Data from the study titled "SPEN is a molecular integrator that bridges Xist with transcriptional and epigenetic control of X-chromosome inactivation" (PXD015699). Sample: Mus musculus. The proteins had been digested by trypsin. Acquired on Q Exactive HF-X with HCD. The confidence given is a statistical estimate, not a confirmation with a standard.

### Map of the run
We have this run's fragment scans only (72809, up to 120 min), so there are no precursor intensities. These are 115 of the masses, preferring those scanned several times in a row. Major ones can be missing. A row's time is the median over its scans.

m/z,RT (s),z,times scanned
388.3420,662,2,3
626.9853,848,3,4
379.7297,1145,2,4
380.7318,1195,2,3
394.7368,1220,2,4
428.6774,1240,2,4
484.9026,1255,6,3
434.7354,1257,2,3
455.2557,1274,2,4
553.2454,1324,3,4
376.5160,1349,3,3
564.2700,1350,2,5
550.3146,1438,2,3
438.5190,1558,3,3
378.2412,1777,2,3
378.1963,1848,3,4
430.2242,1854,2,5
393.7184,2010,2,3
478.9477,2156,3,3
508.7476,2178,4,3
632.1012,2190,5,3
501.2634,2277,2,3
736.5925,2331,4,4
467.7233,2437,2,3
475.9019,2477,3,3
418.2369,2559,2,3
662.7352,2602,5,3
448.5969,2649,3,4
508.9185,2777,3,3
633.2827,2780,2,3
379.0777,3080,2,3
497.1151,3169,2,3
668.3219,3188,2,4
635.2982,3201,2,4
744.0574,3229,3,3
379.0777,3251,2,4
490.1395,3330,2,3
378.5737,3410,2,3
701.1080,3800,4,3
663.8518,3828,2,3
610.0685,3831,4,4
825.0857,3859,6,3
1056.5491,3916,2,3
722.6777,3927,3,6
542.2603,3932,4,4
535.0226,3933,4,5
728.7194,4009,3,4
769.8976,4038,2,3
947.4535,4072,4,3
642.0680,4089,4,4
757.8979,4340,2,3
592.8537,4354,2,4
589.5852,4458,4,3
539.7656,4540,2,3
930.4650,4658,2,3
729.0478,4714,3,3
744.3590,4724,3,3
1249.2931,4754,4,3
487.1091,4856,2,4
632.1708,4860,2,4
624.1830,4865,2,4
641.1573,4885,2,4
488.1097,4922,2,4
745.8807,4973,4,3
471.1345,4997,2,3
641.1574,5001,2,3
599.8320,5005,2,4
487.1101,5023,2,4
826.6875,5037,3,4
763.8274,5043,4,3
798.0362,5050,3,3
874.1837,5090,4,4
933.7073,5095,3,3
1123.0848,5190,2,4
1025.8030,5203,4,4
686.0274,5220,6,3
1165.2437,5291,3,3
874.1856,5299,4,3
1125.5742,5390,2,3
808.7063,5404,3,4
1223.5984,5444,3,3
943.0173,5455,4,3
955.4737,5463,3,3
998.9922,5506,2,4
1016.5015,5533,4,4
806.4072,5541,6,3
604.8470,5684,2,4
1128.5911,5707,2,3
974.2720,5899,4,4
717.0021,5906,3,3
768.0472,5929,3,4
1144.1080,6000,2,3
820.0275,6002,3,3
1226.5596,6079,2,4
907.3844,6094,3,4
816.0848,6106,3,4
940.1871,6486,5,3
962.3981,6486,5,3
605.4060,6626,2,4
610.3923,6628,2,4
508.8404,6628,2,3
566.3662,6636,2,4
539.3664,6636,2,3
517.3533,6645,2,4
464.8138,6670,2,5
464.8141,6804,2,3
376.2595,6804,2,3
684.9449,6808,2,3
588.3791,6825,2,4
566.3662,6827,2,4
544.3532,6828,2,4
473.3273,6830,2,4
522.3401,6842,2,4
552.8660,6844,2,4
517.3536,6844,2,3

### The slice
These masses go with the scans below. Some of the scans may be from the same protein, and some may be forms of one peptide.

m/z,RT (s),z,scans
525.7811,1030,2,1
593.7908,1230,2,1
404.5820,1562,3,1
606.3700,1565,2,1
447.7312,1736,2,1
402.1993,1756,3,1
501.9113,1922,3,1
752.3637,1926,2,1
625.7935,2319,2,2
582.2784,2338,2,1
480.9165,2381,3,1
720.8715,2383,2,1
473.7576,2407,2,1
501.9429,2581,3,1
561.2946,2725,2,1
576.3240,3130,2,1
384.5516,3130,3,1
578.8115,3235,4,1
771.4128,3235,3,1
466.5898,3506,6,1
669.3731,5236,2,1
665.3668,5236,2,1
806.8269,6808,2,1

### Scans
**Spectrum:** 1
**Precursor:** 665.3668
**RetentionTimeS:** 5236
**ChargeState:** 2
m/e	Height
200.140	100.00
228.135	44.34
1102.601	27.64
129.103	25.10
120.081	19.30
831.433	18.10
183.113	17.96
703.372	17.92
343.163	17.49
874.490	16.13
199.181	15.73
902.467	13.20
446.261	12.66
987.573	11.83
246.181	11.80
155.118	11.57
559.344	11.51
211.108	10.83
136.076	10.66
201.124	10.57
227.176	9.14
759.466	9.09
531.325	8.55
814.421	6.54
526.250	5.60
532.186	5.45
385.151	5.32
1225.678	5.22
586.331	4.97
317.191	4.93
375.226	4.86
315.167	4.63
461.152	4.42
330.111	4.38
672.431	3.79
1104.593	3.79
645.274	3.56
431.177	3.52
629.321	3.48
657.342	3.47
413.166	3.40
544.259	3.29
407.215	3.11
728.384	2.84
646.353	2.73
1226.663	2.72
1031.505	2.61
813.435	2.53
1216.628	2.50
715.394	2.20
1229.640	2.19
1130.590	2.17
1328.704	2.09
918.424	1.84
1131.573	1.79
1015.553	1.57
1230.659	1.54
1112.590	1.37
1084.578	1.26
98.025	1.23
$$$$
Best candidate: NLDLDSIIAEVK
Probability: 0.99
Protein: Keratin, type II cytoskeletal 5 (KRT5, P13647, Homo sapiens) (or a close relative), a common contaminant
Interpreted peaks:
* 200.140 = a2
* 228.135 = b2
* 1102.601 = y10
* 129.103 = y1-H2O
* 183.113 = internal SI-H2O
* 343.163 = b3
* 874.490 = y8
* 199.181 = internal II-CO
* 446.261 = y4
* 987.573 = y9
* 246.181 = y2
* 559.344 = y5
* 211.108 = b2-NH3
* 201.124 = internal SI
* 227.176 = internal II
* 759.466 = y7
* 375.226 = y3
* 315.167 = a3
* 672.431 = y6
* 431.177 = internal DLDS
* 1084.578 = y10-H2O

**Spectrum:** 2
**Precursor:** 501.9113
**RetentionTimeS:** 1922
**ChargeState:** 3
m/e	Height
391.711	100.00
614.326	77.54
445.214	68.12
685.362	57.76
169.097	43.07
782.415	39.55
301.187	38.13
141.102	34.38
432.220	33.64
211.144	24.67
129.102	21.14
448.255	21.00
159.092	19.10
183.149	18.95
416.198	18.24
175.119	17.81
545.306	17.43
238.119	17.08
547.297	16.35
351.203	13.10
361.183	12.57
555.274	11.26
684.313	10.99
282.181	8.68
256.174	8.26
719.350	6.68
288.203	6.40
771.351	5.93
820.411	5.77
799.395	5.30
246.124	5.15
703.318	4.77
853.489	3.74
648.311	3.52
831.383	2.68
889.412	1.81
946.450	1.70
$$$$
Best candidate: SR(+10.01)TEAESWYQTK(+8.01)
Probability: 0.70
Protein: Keratin, type II cytoskeletal 5 (KRT5, P13647, Homo sapiens) (or a close relative), a common contaminant, if the peptide is right
Interpreted peaks:
* 169.097 = b3-H2O++
* 159.092 = imm(W)
* 547.297 = y4
* 555.274 = b5
* 684.313 = b6
* 256.174 = y2
* 771.351 = b7
* 820.411 = y6

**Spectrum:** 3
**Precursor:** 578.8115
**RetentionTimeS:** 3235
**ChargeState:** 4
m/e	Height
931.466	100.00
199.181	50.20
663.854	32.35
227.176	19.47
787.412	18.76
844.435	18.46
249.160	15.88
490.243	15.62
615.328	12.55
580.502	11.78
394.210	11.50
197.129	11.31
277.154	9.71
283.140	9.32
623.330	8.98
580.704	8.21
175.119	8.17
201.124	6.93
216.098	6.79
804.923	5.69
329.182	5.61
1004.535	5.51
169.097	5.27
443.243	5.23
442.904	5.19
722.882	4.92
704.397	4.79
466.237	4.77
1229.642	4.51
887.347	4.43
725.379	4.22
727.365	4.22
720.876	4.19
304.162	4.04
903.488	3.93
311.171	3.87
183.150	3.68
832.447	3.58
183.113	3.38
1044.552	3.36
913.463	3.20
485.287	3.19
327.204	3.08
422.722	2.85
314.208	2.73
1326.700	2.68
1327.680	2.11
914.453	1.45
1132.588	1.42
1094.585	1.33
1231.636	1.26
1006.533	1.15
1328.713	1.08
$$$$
Best candidate: YIISQVPANPPQTAASLKEER
Probability: 0.99
Protein: SKA complex subunit 3 (Ska3, Q8C263)
Interpreted peaks:
* 663.854 = y12++
* 249.160 = a2
* 615.328 = y11++
* 277.154 = b2
* 283.140 = internal PAN
* 175.119 = y1
* 804.923 = y15++
* 329.182 = y5-NH3++
* 1004.535 = y9
* 443.243 = y8-H2O++
* 442.904 = y12+++
* 704.397 = b6
* 1229.642 = y11
* 720.876 = y13++
* 304.162 = y2
* 903.488 = y8
* 832.447 = y7
* 314.208 = internal IIS
* 1326.700 = y12
* 1132.588 = y10

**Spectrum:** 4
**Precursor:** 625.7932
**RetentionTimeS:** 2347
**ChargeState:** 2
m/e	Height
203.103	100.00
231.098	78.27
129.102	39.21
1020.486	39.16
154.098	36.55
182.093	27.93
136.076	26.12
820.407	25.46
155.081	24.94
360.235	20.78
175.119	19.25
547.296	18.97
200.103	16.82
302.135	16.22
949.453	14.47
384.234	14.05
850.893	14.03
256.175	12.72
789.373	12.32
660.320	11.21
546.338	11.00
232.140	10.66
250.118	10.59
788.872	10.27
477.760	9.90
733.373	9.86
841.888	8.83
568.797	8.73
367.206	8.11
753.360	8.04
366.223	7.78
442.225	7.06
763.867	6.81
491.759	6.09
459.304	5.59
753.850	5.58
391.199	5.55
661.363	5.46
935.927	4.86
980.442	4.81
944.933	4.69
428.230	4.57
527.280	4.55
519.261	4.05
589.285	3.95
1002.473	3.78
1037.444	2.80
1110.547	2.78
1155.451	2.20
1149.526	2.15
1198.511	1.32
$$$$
Best candidate: TEAESWYQTK(+8.01)
Probability: 0.99
Protein: Keratin, type II cytoskeletal 5 (KRT5, P13647, Homo sapiens) (or a close relative), a common contaminant
Interpreted peaks:
* 203.103 = a2
* 231.098 = b2
* 1020.486 = y8
* 136.076 = imm(Y)
* 820.407 = y6
* 547.296 = y4
* 302.135 = b3
* 949.453 = y7
* 384.234 = y3
* 256.175 = y2
* 733.373 = y5
* 367.206 = y3-NH3
* 366.223 = y3-H2O
* 1002.473 = y8-H2O
* 1149.526 = y9

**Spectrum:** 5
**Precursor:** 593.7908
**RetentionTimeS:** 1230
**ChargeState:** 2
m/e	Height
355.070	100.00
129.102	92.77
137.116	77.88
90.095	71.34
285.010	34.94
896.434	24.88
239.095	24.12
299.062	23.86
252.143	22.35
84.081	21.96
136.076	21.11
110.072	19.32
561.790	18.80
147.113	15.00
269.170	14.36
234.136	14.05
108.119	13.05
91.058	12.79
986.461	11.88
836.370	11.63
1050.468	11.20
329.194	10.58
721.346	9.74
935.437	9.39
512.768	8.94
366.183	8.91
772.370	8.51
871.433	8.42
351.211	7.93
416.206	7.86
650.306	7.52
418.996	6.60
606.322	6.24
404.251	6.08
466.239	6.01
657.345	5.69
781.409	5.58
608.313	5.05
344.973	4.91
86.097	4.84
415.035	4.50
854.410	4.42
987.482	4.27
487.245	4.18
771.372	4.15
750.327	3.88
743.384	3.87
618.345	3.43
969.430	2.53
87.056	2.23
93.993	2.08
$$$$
Best candidate: K(+8.01)DVDAAYM(+15.99)NK(+8.01)
Probability: 0.99
Protein: Keratin, type II cytoskeletal 5 (KRT5, P13647, Homo sapiens) (or a close relative), a common contaminant
Interpreted peaks:
* 137.116 = y1-H2O
* 252.143 = b2
* 136.076 = imm(Y)
* 561.790 = precursor-CH4SO++
* 269.170 = y2
* 234.136 = b2-H2O
* 986.461 = y9-CH4SO
* 836.370 = y7
* 1050.468 = y9
* 721.346 = y6
* 935.437 = y8
* 772.370 = y7-CH4SO
* 351.211 = b3
* 416.206 = y3
* 650.306 = y5
* 466.239 = b4
* 657.345 = y6-CH4SO
* 608.313 = b6
* 854.410 = b8-CH4SO
* 771.372 = b7
* 743.384 = a7
* 87.056 = imm(N)

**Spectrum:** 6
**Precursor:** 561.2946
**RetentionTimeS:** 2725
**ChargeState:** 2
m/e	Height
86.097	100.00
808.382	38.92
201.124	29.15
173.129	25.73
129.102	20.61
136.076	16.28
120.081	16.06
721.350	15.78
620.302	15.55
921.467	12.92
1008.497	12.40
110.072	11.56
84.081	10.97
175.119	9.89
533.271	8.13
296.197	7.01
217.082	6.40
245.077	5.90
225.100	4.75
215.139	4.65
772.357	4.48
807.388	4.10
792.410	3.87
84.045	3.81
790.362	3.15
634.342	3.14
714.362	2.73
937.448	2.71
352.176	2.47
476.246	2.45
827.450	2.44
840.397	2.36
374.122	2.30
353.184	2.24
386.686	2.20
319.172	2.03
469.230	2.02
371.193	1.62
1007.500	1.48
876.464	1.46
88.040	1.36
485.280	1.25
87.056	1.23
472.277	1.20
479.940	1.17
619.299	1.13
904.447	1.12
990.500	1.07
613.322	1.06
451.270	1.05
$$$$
Best candidate: ISISTSGGSFR(+10.01)
Probability: 0.99
Protein: Keratin, type II cytoskeletal 5 (KRT5, P13647, Homo sapiens) (or a close relative), a common contaminant
Interpreted peaks:
* 86.097 = imm(L/I)
* 808.382 = y8
* 201.124 = b2
* 173.129 = a2
* 120.081 = imm(F)
* 721.350 = y7
* 620.302 = y6
* 921.467 = y9
* 1008.497 = y10
* 533.271 = y5
* 296.197 = b3-H2O
* 352.176 = y7-H2O++
* 476.246 = y4
* 904.447 = y9-NH3

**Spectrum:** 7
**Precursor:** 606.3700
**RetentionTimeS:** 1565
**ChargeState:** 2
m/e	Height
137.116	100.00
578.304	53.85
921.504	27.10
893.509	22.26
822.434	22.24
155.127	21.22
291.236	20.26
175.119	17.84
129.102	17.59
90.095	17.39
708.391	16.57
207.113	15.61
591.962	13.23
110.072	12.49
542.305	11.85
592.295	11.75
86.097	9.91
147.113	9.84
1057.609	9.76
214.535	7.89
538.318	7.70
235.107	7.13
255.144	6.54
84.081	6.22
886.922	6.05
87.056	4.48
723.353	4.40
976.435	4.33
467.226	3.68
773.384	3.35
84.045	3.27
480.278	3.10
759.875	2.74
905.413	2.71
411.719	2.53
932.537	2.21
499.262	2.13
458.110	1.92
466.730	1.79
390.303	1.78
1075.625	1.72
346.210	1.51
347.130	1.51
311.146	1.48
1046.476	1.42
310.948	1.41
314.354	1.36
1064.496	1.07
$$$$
Best candidate: LR(+10.01)AEIDNVK(+8.01)K(+8.01)
Probability: 0.99
Protein: Keratin, type II cytoskeletal 5 (KRT5, P13647, Homo sapiens) (or a close relative), a common contaminant
Interpreted peaks:
* 137.116 = y1-H2O
* 921.504 = b8
* 893.509 = a8
* 822.434 = b7
* 155.127 = y1
* 291.236 = y2
* 708.391 = b6
* 86.097 = imm(L/I)
* 1057.609 = b9
* 87.056 = imm(N)
* 84.045 = imm(E-H2O)
* 480.278 = b4
* 411.719 = b7++
* 932.537 = y8
* 390.303 = y3

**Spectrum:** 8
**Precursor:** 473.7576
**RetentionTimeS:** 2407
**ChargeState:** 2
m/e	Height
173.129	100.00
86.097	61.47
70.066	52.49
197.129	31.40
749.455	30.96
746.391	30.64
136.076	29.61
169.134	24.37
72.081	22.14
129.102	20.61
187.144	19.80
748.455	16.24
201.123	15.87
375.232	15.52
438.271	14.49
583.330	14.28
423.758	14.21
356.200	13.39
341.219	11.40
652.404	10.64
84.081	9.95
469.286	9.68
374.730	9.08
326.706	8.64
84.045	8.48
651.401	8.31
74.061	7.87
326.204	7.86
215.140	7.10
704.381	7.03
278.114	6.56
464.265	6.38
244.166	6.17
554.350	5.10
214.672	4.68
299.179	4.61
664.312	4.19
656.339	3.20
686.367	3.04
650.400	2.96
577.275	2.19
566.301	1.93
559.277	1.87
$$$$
Best candidate: SLYNLGGSK(+8.01)
Probability: 0.99
Protein: Keratin, type II cytoskeletal 5 (KRT5, P13647, Homo sapiens) (or a close relative), a common contaminant
Interpreted peaks:
* 173.129 = a2
* 86.097 = imm(L/I)
* 746.391 = y7
* 136.076 = imm(Y)
* 201.123 = b2
* 583.330 = y6
* 356.200 = y4
* 469.286 = y5
* 278.114 = internal YN
* 299.179 = y3
* 566.301 = y6-NH3

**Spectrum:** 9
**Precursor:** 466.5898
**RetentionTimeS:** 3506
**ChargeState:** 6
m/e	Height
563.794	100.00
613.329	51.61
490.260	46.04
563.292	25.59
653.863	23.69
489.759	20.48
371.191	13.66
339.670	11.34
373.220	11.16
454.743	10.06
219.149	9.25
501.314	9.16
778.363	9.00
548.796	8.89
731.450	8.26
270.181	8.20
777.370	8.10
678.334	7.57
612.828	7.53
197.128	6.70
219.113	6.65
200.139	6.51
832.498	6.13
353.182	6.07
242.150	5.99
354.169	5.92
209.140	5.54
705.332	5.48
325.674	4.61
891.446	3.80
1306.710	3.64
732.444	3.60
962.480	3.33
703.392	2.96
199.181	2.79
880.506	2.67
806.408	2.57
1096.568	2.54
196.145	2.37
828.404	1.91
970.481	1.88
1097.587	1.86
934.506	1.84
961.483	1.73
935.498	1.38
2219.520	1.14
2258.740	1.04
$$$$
Best candidate: QLELVEPSGWIHVPLTDNHKKPTR
Probability: 0.90
Protein: Anaphase-promoting complex subunit 10 (Anapc10, Q8K2H6)
Interpreted peaks:
* 653.863 = y11++
* 489.759 = y8-NH3++
* 371.191 = b3
* 373.220 = y3
* 501.314 = y4
* 548.796 = y9++
* 678.334 = internal PSGWIH
* 353.182 = b3-H2O
* 242.150 = b2
* 354.169 = b3-NH3
* 1306.710 = y11
* 703.392 = y12++
* 880.506 = y7
* 1096.568 = y9
* 1097.587 = y19-H2O++
* 935.498 = b9-H2O

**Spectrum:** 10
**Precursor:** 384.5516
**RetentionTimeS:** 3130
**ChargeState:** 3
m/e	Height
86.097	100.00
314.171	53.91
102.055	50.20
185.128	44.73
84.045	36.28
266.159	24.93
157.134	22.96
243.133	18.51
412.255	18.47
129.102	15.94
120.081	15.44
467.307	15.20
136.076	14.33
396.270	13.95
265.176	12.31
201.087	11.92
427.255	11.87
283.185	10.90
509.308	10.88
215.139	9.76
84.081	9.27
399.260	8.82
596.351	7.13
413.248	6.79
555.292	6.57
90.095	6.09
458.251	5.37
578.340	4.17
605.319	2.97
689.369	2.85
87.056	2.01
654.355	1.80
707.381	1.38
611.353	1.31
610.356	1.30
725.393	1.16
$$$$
Best candidate: LAELEEALQK(+8.01)
Probability: 0.99
Protein: Keratin, type II cytoskeletal 5 (KRT5, P13647, Homo sapiens) (or a close relative), a common contaminant
Interpreted peaks:
* 86.097 = imm(L/I)
* 314.171 = b3
* 102.055 = imm(E)
* 185.128 = b2
* 84.045 = imm(E-H2O)
* 266.159 = y2-NH3
* 157.134 = a2
* 243.133 = internal EL
* 467.307 = y4
* 396.270 = y3
* 265.176 = y2-H2O
* 201.087 = internal AE
* 427.255 = b4
* 283.185 = y2
* 215.139 = internal EL-CO
* 399.260 = a4
* 596.351 = y5
* 578.340 = y5-H2O
* 707.381 = y6-H2O
* 725.393 = y6

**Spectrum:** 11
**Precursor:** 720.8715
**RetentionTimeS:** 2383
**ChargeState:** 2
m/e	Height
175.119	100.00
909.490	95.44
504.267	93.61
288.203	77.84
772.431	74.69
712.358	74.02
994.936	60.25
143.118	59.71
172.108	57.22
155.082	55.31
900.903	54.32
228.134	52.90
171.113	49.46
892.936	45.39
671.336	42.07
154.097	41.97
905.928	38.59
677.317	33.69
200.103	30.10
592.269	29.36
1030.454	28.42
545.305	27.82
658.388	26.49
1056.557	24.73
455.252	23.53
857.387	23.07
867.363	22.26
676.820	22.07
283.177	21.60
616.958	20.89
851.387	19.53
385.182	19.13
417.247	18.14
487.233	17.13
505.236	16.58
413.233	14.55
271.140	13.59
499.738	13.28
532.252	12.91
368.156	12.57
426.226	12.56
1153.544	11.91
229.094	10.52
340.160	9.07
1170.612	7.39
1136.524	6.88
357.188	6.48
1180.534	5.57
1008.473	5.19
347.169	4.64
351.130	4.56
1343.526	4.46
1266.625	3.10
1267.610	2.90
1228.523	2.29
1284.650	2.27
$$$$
Best candidate: VGNNFHNLQEIR
Probability: 0.99
Protein: Anaphase-promoting complex subunit 10 (Anapc10, Q8K2H6)
Interpreted peaks:
* 175.119 = y1
* 909.490 = y7
* 288.203 = y2
* 772.431 = y6
* 712.358 = precursor-NH3++
* 228.134 = internal NL
* 671.336 = y11++
* 545.305 = y4
* 658.388 = y5
* 1056.557 = y8
* 455.252 = y7++
* 385.182 = b4
* 417.247 = y3
* 271.140 = b3
* 532.252 = b5
* 368.156 = b4-NH3
* 1153.544 = b10
* 229.094 = internal NN
* 1170.612 = y9
* 357.188 = a4
* 1266.625 = b11
* 1267.610 = y10-NH3
* 1284.650 = y10

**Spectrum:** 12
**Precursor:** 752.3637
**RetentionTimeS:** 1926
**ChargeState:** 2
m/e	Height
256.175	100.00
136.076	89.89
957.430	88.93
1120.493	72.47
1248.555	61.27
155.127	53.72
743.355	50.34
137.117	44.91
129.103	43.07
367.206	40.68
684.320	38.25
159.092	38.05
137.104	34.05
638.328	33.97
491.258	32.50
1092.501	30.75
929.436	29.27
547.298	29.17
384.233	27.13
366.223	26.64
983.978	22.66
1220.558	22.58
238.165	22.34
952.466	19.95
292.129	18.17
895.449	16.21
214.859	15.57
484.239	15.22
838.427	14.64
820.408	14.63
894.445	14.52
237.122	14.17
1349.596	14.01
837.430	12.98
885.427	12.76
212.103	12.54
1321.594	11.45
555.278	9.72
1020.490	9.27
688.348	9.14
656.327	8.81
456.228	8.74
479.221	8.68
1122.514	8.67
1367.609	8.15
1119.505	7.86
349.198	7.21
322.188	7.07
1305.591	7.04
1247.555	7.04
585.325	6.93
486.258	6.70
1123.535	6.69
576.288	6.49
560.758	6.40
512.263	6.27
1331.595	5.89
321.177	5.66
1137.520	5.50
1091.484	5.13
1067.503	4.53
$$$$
Relative to scan 4, the neutral mass is about 253.14 Da heavier. Shared peaks include scan 4's y2, y3, y4, y6 and y8. Shifted by that mass: scan 4's b2 to 484.239 (b4 here), b3 to 555.278 (b5 here).
Best candidate: SR(+10.01)TEAESWYQTK(+8.01)
Probability: 0.99
Protein: Keratin, type II cytoskeletal 5 (KRT5, P13647, Homo sapiens) (or a close relative), a common contaminant
Interpreted peaks:
* 256.175 = y2
* 136.076 = imm(Y)
* 957.430 = b8
* 1120.493 = b9
* 1248.555 = b10
* 155.127 = y1
* 743.355 = precursor-H2O++
* 137.117 = y1-H2O
* 367.206 = y3-NH3
* 684.320 = b6
* 159.092 = imm(W)
* 1092.501 = a9
* 929.436 = a8
* 547.298 = y4
* 384.233 = y3
* 366.223 = y3-H2O
* 1220.558 = a10
* 238.165 = y2-H2O
* 292.129 = internal YQ
* 484.239 = b4
* 820.408 = y6
* 237.122 = b2-NH3
* 1349.596 = b11
* 555.278 = b5
* 1020.490 = y8
* 656.327 = a6
* 479.221 = b8++
* 1331.595 = b11-H2O

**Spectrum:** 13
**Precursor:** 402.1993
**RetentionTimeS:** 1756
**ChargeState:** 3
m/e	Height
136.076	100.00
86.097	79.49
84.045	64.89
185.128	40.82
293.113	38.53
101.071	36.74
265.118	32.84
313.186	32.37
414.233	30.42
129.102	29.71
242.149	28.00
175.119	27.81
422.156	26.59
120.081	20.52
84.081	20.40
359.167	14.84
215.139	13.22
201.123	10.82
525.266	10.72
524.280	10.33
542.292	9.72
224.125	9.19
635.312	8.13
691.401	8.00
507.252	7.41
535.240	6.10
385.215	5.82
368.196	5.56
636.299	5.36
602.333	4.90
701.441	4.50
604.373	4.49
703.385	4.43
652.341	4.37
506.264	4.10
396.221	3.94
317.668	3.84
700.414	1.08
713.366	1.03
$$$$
Best candidate: YEELQQTAGR(+10.01)
Probability: 0.99
Protein: Keratin, type II cytoskeletal 5 (KRT5, P13647, Homo sapiens) (or a close relative), a common contaminant
Interpreted peaks:
* 136.076 = imm(Y)
* 86.097 = imm(L/I)
* 84.045 = imm(E-H2O)
* 185.128 = y1
* 293.113 = b2
* 101.071 = imm(Q)
* 265.118 = a2
* 313.186 = y3
* 414.233 = y4
* 242.149 = y2
* 422.156 = b3
* 525.266 = y5-NH3
* 524.280 = y5-H2O
* 542.292 = y5
* 535.240 = b4
* 652.341 = y6-H2O
* 396.221 = y4-H2O

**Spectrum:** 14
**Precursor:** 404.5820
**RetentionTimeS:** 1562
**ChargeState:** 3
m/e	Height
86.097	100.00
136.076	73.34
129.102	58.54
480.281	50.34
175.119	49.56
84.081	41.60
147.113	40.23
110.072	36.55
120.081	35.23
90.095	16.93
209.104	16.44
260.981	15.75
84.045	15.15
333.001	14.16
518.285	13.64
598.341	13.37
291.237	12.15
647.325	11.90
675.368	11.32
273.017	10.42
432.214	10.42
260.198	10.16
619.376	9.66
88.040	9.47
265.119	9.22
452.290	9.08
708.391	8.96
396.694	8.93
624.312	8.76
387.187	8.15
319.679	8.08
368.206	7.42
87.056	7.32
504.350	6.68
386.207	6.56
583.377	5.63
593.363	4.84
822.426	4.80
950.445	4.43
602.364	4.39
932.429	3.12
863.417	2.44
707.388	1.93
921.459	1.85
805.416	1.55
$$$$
Same neutral mass as scan 7, at another charge and at about the same time. The peaks in common include scan 7's b4, b6, b7 and y2.
Best candidate: LR(+10.01)AEIDNVK(+8.01)K(+8.01)
Probability: 0.98
Protein: Keratin, type II cytoskeletal 5 (KRT5, P13647, Homo sapiens) (or a close relative), a common contaminant
Interpreted peaks:
* 86.097 = imm(L/I)
* 480.281 = b4
* 84.045 = imm(E-H2O)
* 291.237 = y2
* 619.376 = y5
* 88.040 = imm(D)
* 452.290 = a4
* 708.391 = b6
* 87.056 = imm(N)
* 504.350 = y4
* 593.363 = b5
* 822.426 = b7
* 805.416 = b7-NH3

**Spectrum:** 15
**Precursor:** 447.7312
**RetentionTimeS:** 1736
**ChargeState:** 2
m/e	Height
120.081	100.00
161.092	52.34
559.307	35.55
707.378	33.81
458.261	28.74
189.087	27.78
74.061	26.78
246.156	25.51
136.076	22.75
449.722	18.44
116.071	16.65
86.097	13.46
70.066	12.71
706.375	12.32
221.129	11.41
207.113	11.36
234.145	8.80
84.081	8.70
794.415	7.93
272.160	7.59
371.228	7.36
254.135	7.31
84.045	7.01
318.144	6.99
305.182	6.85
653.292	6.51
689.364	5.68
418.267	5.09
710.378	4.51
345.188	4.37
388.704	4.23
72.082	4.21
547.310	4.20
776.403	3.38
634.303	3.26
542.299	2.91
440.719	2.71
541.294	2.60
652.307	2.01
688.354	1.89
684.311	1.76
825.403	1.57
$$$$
Best candidate: TSFTSVSR(+10.01)
Probability: 0.99
Protein: Keratin, type II cytoskeletal 5 (KRT5, P13647, Homo sapiens) (or a close relative), a common contaminant
Interpreted peaks:
* 120.081 = imm(F)
* 161.092 = a2
* 559.307 = y5
* 458.261 = y4
* 189.087 = b2
* 74.061 = a1
* 706.375 = y6
* 272.160 = y2
* 371.228 = y3
* 318.144 = b3-H2O
* 72.082 = imm(V)
* 541.294 = y5-H2O

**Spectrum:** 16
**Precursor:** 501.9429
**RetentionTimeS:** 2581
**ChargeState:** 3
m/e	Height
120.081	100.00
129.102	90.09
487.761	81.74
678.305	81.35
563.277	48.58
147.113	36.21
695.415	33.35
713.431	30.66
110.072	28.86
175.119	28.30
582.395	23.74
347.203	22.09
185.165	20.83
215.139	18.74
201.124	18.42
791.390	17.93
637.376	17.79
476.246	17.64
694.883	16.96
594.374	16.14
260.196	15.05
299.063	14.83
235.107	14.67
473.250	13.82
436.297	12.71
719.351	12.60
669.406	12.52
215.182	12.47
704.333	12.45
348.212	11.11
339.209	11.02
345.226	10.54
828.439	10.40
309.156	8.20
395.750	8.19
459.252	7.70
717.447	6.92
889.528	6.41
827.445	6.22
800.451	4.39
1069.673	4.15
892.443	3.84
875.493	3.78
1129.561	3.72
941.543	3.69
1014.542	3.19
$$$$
Best candidate: LRGLATTLDSETAR
Probability: 0.99
Protein: SKA complex subunit 3 (Ska3, Q8C263)
Interpreted peaks:
* 678.305 = y6
* 563.277 = y5
* 695.415 = b7-H2O
* 713.431 = b7
* 175.119 = y1
* 347.203 = y3
* 791.390 = y7
* 476.246 = y4
* 594.374 = b6-H2O
* 348.212 = b7-H2O++
* 892.443 = y8
* 941.543 = b9

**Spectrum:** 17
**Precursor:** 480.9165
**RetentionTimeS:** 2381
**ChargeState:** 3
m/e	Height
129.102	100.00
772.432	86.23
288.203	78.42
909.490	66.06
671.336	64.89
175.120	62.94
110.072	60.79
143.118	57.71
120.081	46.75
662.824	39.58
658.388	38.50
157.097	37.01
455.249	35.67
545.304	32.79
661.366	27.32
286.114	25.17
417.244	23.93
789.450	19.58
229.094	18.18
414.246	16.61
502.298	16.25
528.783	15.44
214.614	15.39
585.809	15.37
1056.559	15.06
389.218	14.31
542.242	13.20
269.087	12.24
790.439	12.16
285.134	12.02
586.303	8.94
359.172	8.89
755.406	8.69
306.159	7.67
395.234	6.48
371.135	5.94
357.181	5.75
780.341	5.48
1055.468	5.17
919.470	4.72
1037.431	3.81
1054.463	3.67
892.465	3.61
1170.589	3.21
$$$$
Same neutral mass as scan 11, at another charge and at about the same time. The peaks in common include that scan's y3, y4, y5, y6, y7, y7++, y8 and y11++.
Best candidate: VGNNFHNLQEIR
Probability: 0.99
Protein: Anaphase-promoting complex subunit 10 (Anapc10, Q8K2H6)
Interpreted peaks:
* 129.102 = a2
* 772.432 = y6
* 288.203 = y2
* 909.490 = y7
* 671.336 = y11++
* 175.120 = y1
* 110.072 = imm(H)
* 120.081 = imm(F)
* 662.824 = y11-NH3++
* 658.388 = y5
* 157.097 = b2
* 455.249 = y7++
* 545.304 = y4
* 286.114 = internal GNN
* 417.244 = y3
* 229.094 = internal NN
* 528.783 = y8++
* 585.809 = y9++
* 1056.559 = y8
* 285.134 = internal FH
* 755.406 = y6-NH3
* 892.465 = y7-NH3

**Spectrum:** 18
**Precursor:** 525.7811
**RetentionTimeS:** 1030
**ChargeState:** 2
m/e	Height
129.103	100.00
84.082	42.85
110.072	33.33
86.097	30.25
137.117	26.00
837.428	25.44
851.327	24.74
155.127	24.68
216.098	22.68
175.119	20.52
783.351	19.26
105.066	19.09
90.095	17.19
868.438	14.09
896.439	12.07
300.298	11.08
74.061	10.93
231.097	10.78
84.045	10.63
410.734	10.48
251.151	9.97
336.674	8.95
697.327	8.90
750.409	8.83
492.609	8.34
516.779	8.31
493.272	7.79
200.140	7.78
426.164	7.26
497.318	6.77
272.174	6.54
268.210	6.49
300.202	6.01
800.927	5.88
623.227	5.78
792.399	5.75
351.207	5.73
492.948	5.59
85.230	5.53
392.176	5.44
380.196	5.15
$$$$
Best candidate: TEER(+10.01)EQIK(+8.01)
Probability: 0.30
Protein: Keratin, type II cytoskeletal 5 (KRT5, P13647, Homo sapiens) (or a close relative), a common contaminant, if the peptide is right
Interpreted peaks:
* 86.097 = imm(L/I)
* 137.117 = y1-H2O
* 155.127 = y1
* 783.351 = b6
* 868.438 = a7
* 896.439 = b7
* 74.061 = a1
* 231.097 = b2
* 84.045 = imm(E-H2O)
* 410.734 = y6++
* 516.779 = precursor-H2O++
* 268.210 = y2
* 392.176 = b6++

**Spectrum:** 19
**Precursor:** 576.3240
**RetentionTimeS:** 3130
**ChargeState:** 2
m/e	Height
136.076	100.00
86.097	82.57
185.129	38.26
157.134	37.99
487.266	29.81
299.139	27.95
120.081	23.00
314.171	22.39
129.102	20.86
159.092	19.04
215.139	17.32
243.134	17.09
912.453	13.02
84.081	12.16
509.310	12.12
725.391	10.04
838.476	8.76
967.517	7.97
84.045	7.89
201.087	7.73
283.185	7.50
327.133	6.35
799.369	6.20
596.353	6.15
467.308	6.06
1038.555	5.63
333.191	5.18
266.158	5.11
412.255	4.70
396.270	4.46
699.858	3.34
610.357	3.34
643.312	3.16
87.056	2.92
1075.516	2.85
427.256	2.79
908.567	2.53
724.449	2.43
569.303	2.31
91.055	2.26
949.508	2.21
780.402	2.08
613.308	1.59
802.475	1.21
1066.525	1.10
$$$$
Same neutral mass as scan 10, at another charge and at about the same time. The peaks in common include that scan's b2, b3, b4, y2, y3, y4, y5 and y6.
Best candidate: LAELEEALQK(+8.01)
Probability: 0.99
Protein: Keratin, type II cytoskeletal 5 (KRT5, P13647, Homo sapiens) (or a close relative), a common contaminant
Interpreted peaks:
* 86.097 = imm(L/I)
* 185.129 = b2
* 157.134 = a2
* 314.171 = b3
* 215.139 = internal EL-CO
* 243.134 = internal EL
* 725.391 = y6
* 838.476 = y7
* 967.517 = y8
* 84.045 = imm(E-H2O)
* 201.087 = internal AE
* 283.185 = y2
* 596.353 = y5
* 467.308 = y4
* 1038.555 = y9
* 266.158 = y2-NH3
* 396.270 = y3
* 427.256 = b4
* 949.508 = y8-H2O

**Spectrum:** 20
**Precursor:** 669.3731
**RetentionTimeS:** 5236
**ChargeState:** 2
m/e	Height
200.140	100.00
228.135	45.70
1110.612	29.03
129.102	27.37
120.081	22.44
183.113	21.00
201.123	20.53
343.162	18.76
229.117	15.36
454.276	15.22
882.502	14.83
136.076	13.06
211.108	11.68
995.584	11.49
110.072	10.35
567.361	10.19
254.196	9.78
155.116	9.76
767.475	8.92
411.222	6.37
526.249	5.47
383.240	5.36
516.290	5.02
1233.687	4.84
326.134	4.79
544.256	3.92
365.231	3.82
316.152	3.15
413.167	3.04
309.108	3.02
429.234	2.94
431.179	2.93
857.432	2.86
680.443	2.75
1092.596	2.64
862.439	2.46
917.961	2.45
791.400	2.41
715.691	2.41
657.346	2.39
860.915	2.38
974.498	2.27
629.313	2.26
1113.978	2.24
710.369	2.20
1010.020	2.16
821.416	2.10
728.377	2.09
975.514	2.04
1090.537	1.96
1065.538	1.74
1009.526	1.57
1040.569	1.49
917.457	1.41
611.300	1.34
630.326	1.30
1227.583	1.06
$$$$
Against scan 1, this peptide measures about 8.01 Da heavier. Recurring here: scan 1's b2 and b3. Shifted by that mass: scan 1's y2 to 254.196, y3 to 383.240, y4 to 454.276, y5 to 567.361, y6 to 680.443.
Best candidate: NLDLDSIIAEVK(+8.01)
Probability: 0.99
Protein: Keratin, type II cytoskeletal 5 (KRT5, P13647, Homo sapiens) (or a close relative), a common contaminant
Interpreted peaks:
* 200.140 = a2
* 228.135 = b2
* 1110.612 = y10
* 183.113 = internal SI-H2O
* 201.123 = internal SI
* 343.162 = b3
* 229.117 = internal LD
* 454.276 = y4
* 882.502 = y8
* 211.108 = b2-NH3
* 995.584 = y9
* 567.361 = y5
* 254.196 = y2
* 767.475 = y7
* 383.240 = y3
* 326.134 = b3-NH3
* 365.231 = y3-H2O
* 316.152 = internal LDS
* 429.234 = internal LDSI
* 431.179 = internal DLDS
* 680.443 = y6
* 1092.596 = y10-H2O

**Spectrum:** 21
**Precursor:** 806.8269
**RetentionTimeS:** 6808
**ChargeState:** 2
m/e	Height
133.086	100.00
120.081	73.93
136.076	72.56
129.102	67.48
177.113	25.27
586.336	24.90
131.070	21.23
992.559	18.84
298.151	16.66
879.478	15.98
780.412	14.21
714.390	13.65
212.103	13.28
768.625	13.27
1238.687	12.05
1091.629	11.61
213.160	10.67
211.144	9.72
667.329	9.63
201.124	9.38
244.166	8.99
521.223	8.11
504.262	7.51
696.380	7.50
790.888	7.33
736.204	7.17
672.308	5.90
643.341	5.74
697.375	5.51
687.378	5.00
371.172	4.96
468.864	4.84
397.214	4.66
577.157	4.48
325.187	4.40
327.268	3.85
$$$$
Best candidate: unassigned

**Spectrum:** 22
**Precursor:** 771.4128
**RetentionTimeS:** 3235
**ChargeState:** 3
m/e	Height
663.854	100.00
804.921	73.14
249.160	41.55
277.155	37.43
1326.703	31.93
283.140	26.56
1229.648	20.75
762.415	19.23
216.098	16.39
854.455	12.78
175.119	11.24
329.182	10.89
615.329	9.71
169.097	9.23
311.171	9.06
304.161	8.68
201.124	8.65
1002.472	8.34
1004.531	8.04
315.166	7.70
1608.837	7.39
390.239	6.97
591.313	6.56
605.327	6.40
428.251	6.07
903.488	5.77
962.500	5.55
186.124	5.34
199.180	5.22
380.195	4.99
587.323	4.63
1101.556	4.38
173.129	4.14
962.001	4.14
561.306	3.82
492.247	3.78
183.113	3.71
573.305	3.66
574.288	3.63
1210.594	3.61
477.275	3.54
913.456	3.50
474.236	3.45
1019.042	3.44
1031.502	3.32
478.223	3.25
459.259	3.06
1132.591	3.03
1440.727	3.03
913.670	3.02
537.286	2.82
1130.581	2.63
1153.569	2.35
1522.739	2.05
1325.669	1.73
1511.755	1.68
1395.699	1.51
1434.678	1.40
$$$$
The same neutral mass as scan 3, at another charge and at about the same time. The peaks in common include that scan's y8, y9, y10, y11, y11++, y12, y12++ and y15++.
Best candidate: YIISQVPANPPQTAASLKEER
Probability: 0.99
Protein: SKA complex subunit 3 (Ska3, Q8C263)
Interpreted peaks:
* 663.854 = y12++
* 804.921 = y15++
* 249.160 = a2
* 277.155 = b2
* 1326.703 = y12
* 283.140 = internal PAN
* 1229.648 = y11
* 216.098 = internal SQ
* 854.455 = y16++
* 175.119 = y1
* 329.182 = y5-NH3++
* 615.329 = y11++
* 169.097 = internal PA
* 304.161 = y2
* 201.124 = internal IS
* 1004.531 = y9
* 315.166 = internal SQV
* 1608.837 = y15
* 390.239 = b3
* 605.327 = b5
* 428.251 = internal ISQV
* 903.488 = y8
* 962.500 = y18++ isotope
* 380.195 = internal PANP
* 587.323 = b5-H2O
* 173.129 = internal IS-CO
* 962.001 = y18++
* 561.306 = y4
* 183.113 = internal IS-H2O
* 477.275 = b4
* 459.259 = b4-H2O
* 1132.591 = y10

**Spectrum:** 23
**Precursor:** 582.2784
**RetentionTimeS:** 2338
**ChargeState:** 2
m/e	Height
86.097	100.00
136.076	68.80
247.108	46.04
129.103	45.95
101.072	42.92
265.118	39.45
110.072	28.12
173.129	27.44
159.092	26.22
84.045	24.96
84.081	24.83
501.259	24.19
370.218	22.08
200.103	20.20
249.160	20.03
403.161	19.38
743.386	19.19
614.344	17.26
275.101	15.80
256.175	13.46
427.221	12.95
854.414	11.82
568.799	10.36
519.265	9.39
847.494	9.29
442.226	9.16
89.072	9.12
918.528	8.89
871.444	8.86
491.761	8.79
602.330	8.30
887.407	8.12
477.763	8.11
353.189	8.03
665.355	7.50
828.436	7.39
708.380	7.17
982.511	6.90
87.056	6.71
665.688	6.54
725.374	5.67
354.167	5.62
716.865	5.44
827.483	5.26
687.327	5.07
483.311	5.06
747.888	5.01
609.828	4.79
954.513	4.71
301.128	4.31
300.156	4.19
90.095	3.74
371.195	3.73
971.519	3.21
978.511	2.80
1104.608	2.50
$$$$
Best candidate: EYQELMNTK(+8.01)
Probability: 0.99
Protein: Keratin, type II cytoskeletal 5 (KRT5, P13647, Homo sapiens) (or a close relative), a common contaminant
Interpreted peaks:
* 86.097 = imm(L/I)
* 136.076 = imm(Y)
* 101.072 = imm(Q)
* 265.118 = a2
* 84.045 = imm(E-H2O)
* 501.259 = y4
* 370.218 = y3
* 403.161 = b3-H2O
* 743.386 = y6
* 614.344 = y5
* 275.101 = b2-H2O
* 256.175 = y2
* 427.221 = y7-H2O++
* 854.414 = y7-NH3
* 871.444 = y7
* 353.189 = y3-NH3
* 87.056 = imm(N)
* 725.374 = y6-H2O
* 371.195 = internal QEL

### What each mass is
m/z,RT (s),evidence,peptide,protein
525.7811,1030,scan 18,TEER(+10.01)EQIK(+8.01) (only a guess),"KRT5 of Homo sapiens (or a close relative), a contaminant, if the peptide is right"
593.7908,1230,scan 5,K(+8.01)DVDAAYM(+15.99)NK(+8.01),"KRT5 of Homo sapiens (or a close relative), a contaminant"
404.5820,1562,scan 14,LR(+10.01)AEIDNVK(+8.01)K(+8.01),"KRT5 of Homo sapiens (or a close relative), a contaminant"
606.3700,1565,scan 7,LR(+10.01)AEIDNVK(+8.01)K(+8.01),"KRT5 of Homo sapiens (or a close relative), a contaminant"
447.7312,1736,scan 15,TSFTSVSR(+10.01),"KRT5 of Homo sapiens (or a close relative), a contaminant"
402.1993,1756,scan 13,YEELQQTAGR(+10.01),"KRT5 of Homo sapiens (or a close relative), a contaminant"
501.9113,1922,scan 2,SR(+10.01)TEAESWYQTK(+8.01) (uncertain),"KRT5 of Homo sapiens (or a close relative), a contaminant, if the peptide is right"
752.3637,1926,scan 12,SR(+10.01)TEAESWYQTK(+8.01),"KRT5 of Homo sapiens (or a close relative), a contaminant"
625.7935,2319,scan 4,TEAESWYQTK(+8.01),"KRT5 of Homo sapiens (or a close relative), a contaminant"
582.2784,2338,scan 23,EYQELMNTK(+8.01),"KRT5 of Homo sapiens (or a close relative), a contaminant"
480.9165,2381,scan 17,VGNNFHNLQEIR,Anapc10
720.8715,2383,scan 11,VGNNFHNLQEIR,Anapc10
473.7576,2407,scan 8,SLYNLGGSK(+8.01),"KRT5 of Homo sapiens (or a close relative), a contaminant"
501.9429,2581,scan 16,LRGLATTLDSETAR,Ska3
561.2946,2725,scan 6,ISISTSGGSFR(+10.01),"KRT5 of Homo sapiens (or a close relative), a contaminant"
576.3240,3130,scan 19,LAELEEALQK(+8.01),"KRT5 of Homo sapiens (or a close relative), a contaminant"
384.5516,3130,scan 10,LAELEEALQK(+8.01),"KRT5 of Homo sapiens (or a close relative), a contaminant"
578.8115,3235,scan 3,YIISQVPANPPQTAASLKEER,Ska3
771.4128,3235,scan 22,YIISQVPANPPQTAASLKEER,Ska3
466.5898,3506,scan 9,QLELVEPSGWIHVPLTDNHKKPTR,Anapc10
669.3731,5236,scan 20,NLDLDSIIAEVK(+8.01),"KRT5 of Homo sapiens (or a close relative), a contaminant"
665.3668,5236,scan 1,NLDLDSIIAEVK,"KRT5 of Homo sapiens (or a close relative), a contaminant"
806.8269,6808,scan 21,not assigned,-

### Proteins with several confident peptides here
- Scans 1, 4, 5, 6, 7, 8, 10, 12, 13, 14, 15, 19, 20 and 23: 11 peptides of Keratin, type II cytoskeletal 5 (KRT5, P13647, Homo sapiens), a common contaminant. These scans cover residues 30-37, 64-72, 74-84, 277-286, 332-343, 353-374, 396-405, 432-441 and 452-460 of its 590 residues. 1 of the peptides could also come from a close relative. Scans 2 and 18 may belong here too.
- Scans 3, 16 and 22: 2 peptides of SKA complex subunit 3 (Ska3, Q8C263). These scans cover residues 11-24 and 165-185 of its 411 residues.
- Scans 9, 11 and 17: 2 peptides of Anaphase-promoting complex subunit 10 (Anapc10, Q8K2H6). These scans cover residues 98-133 of its 185 residues.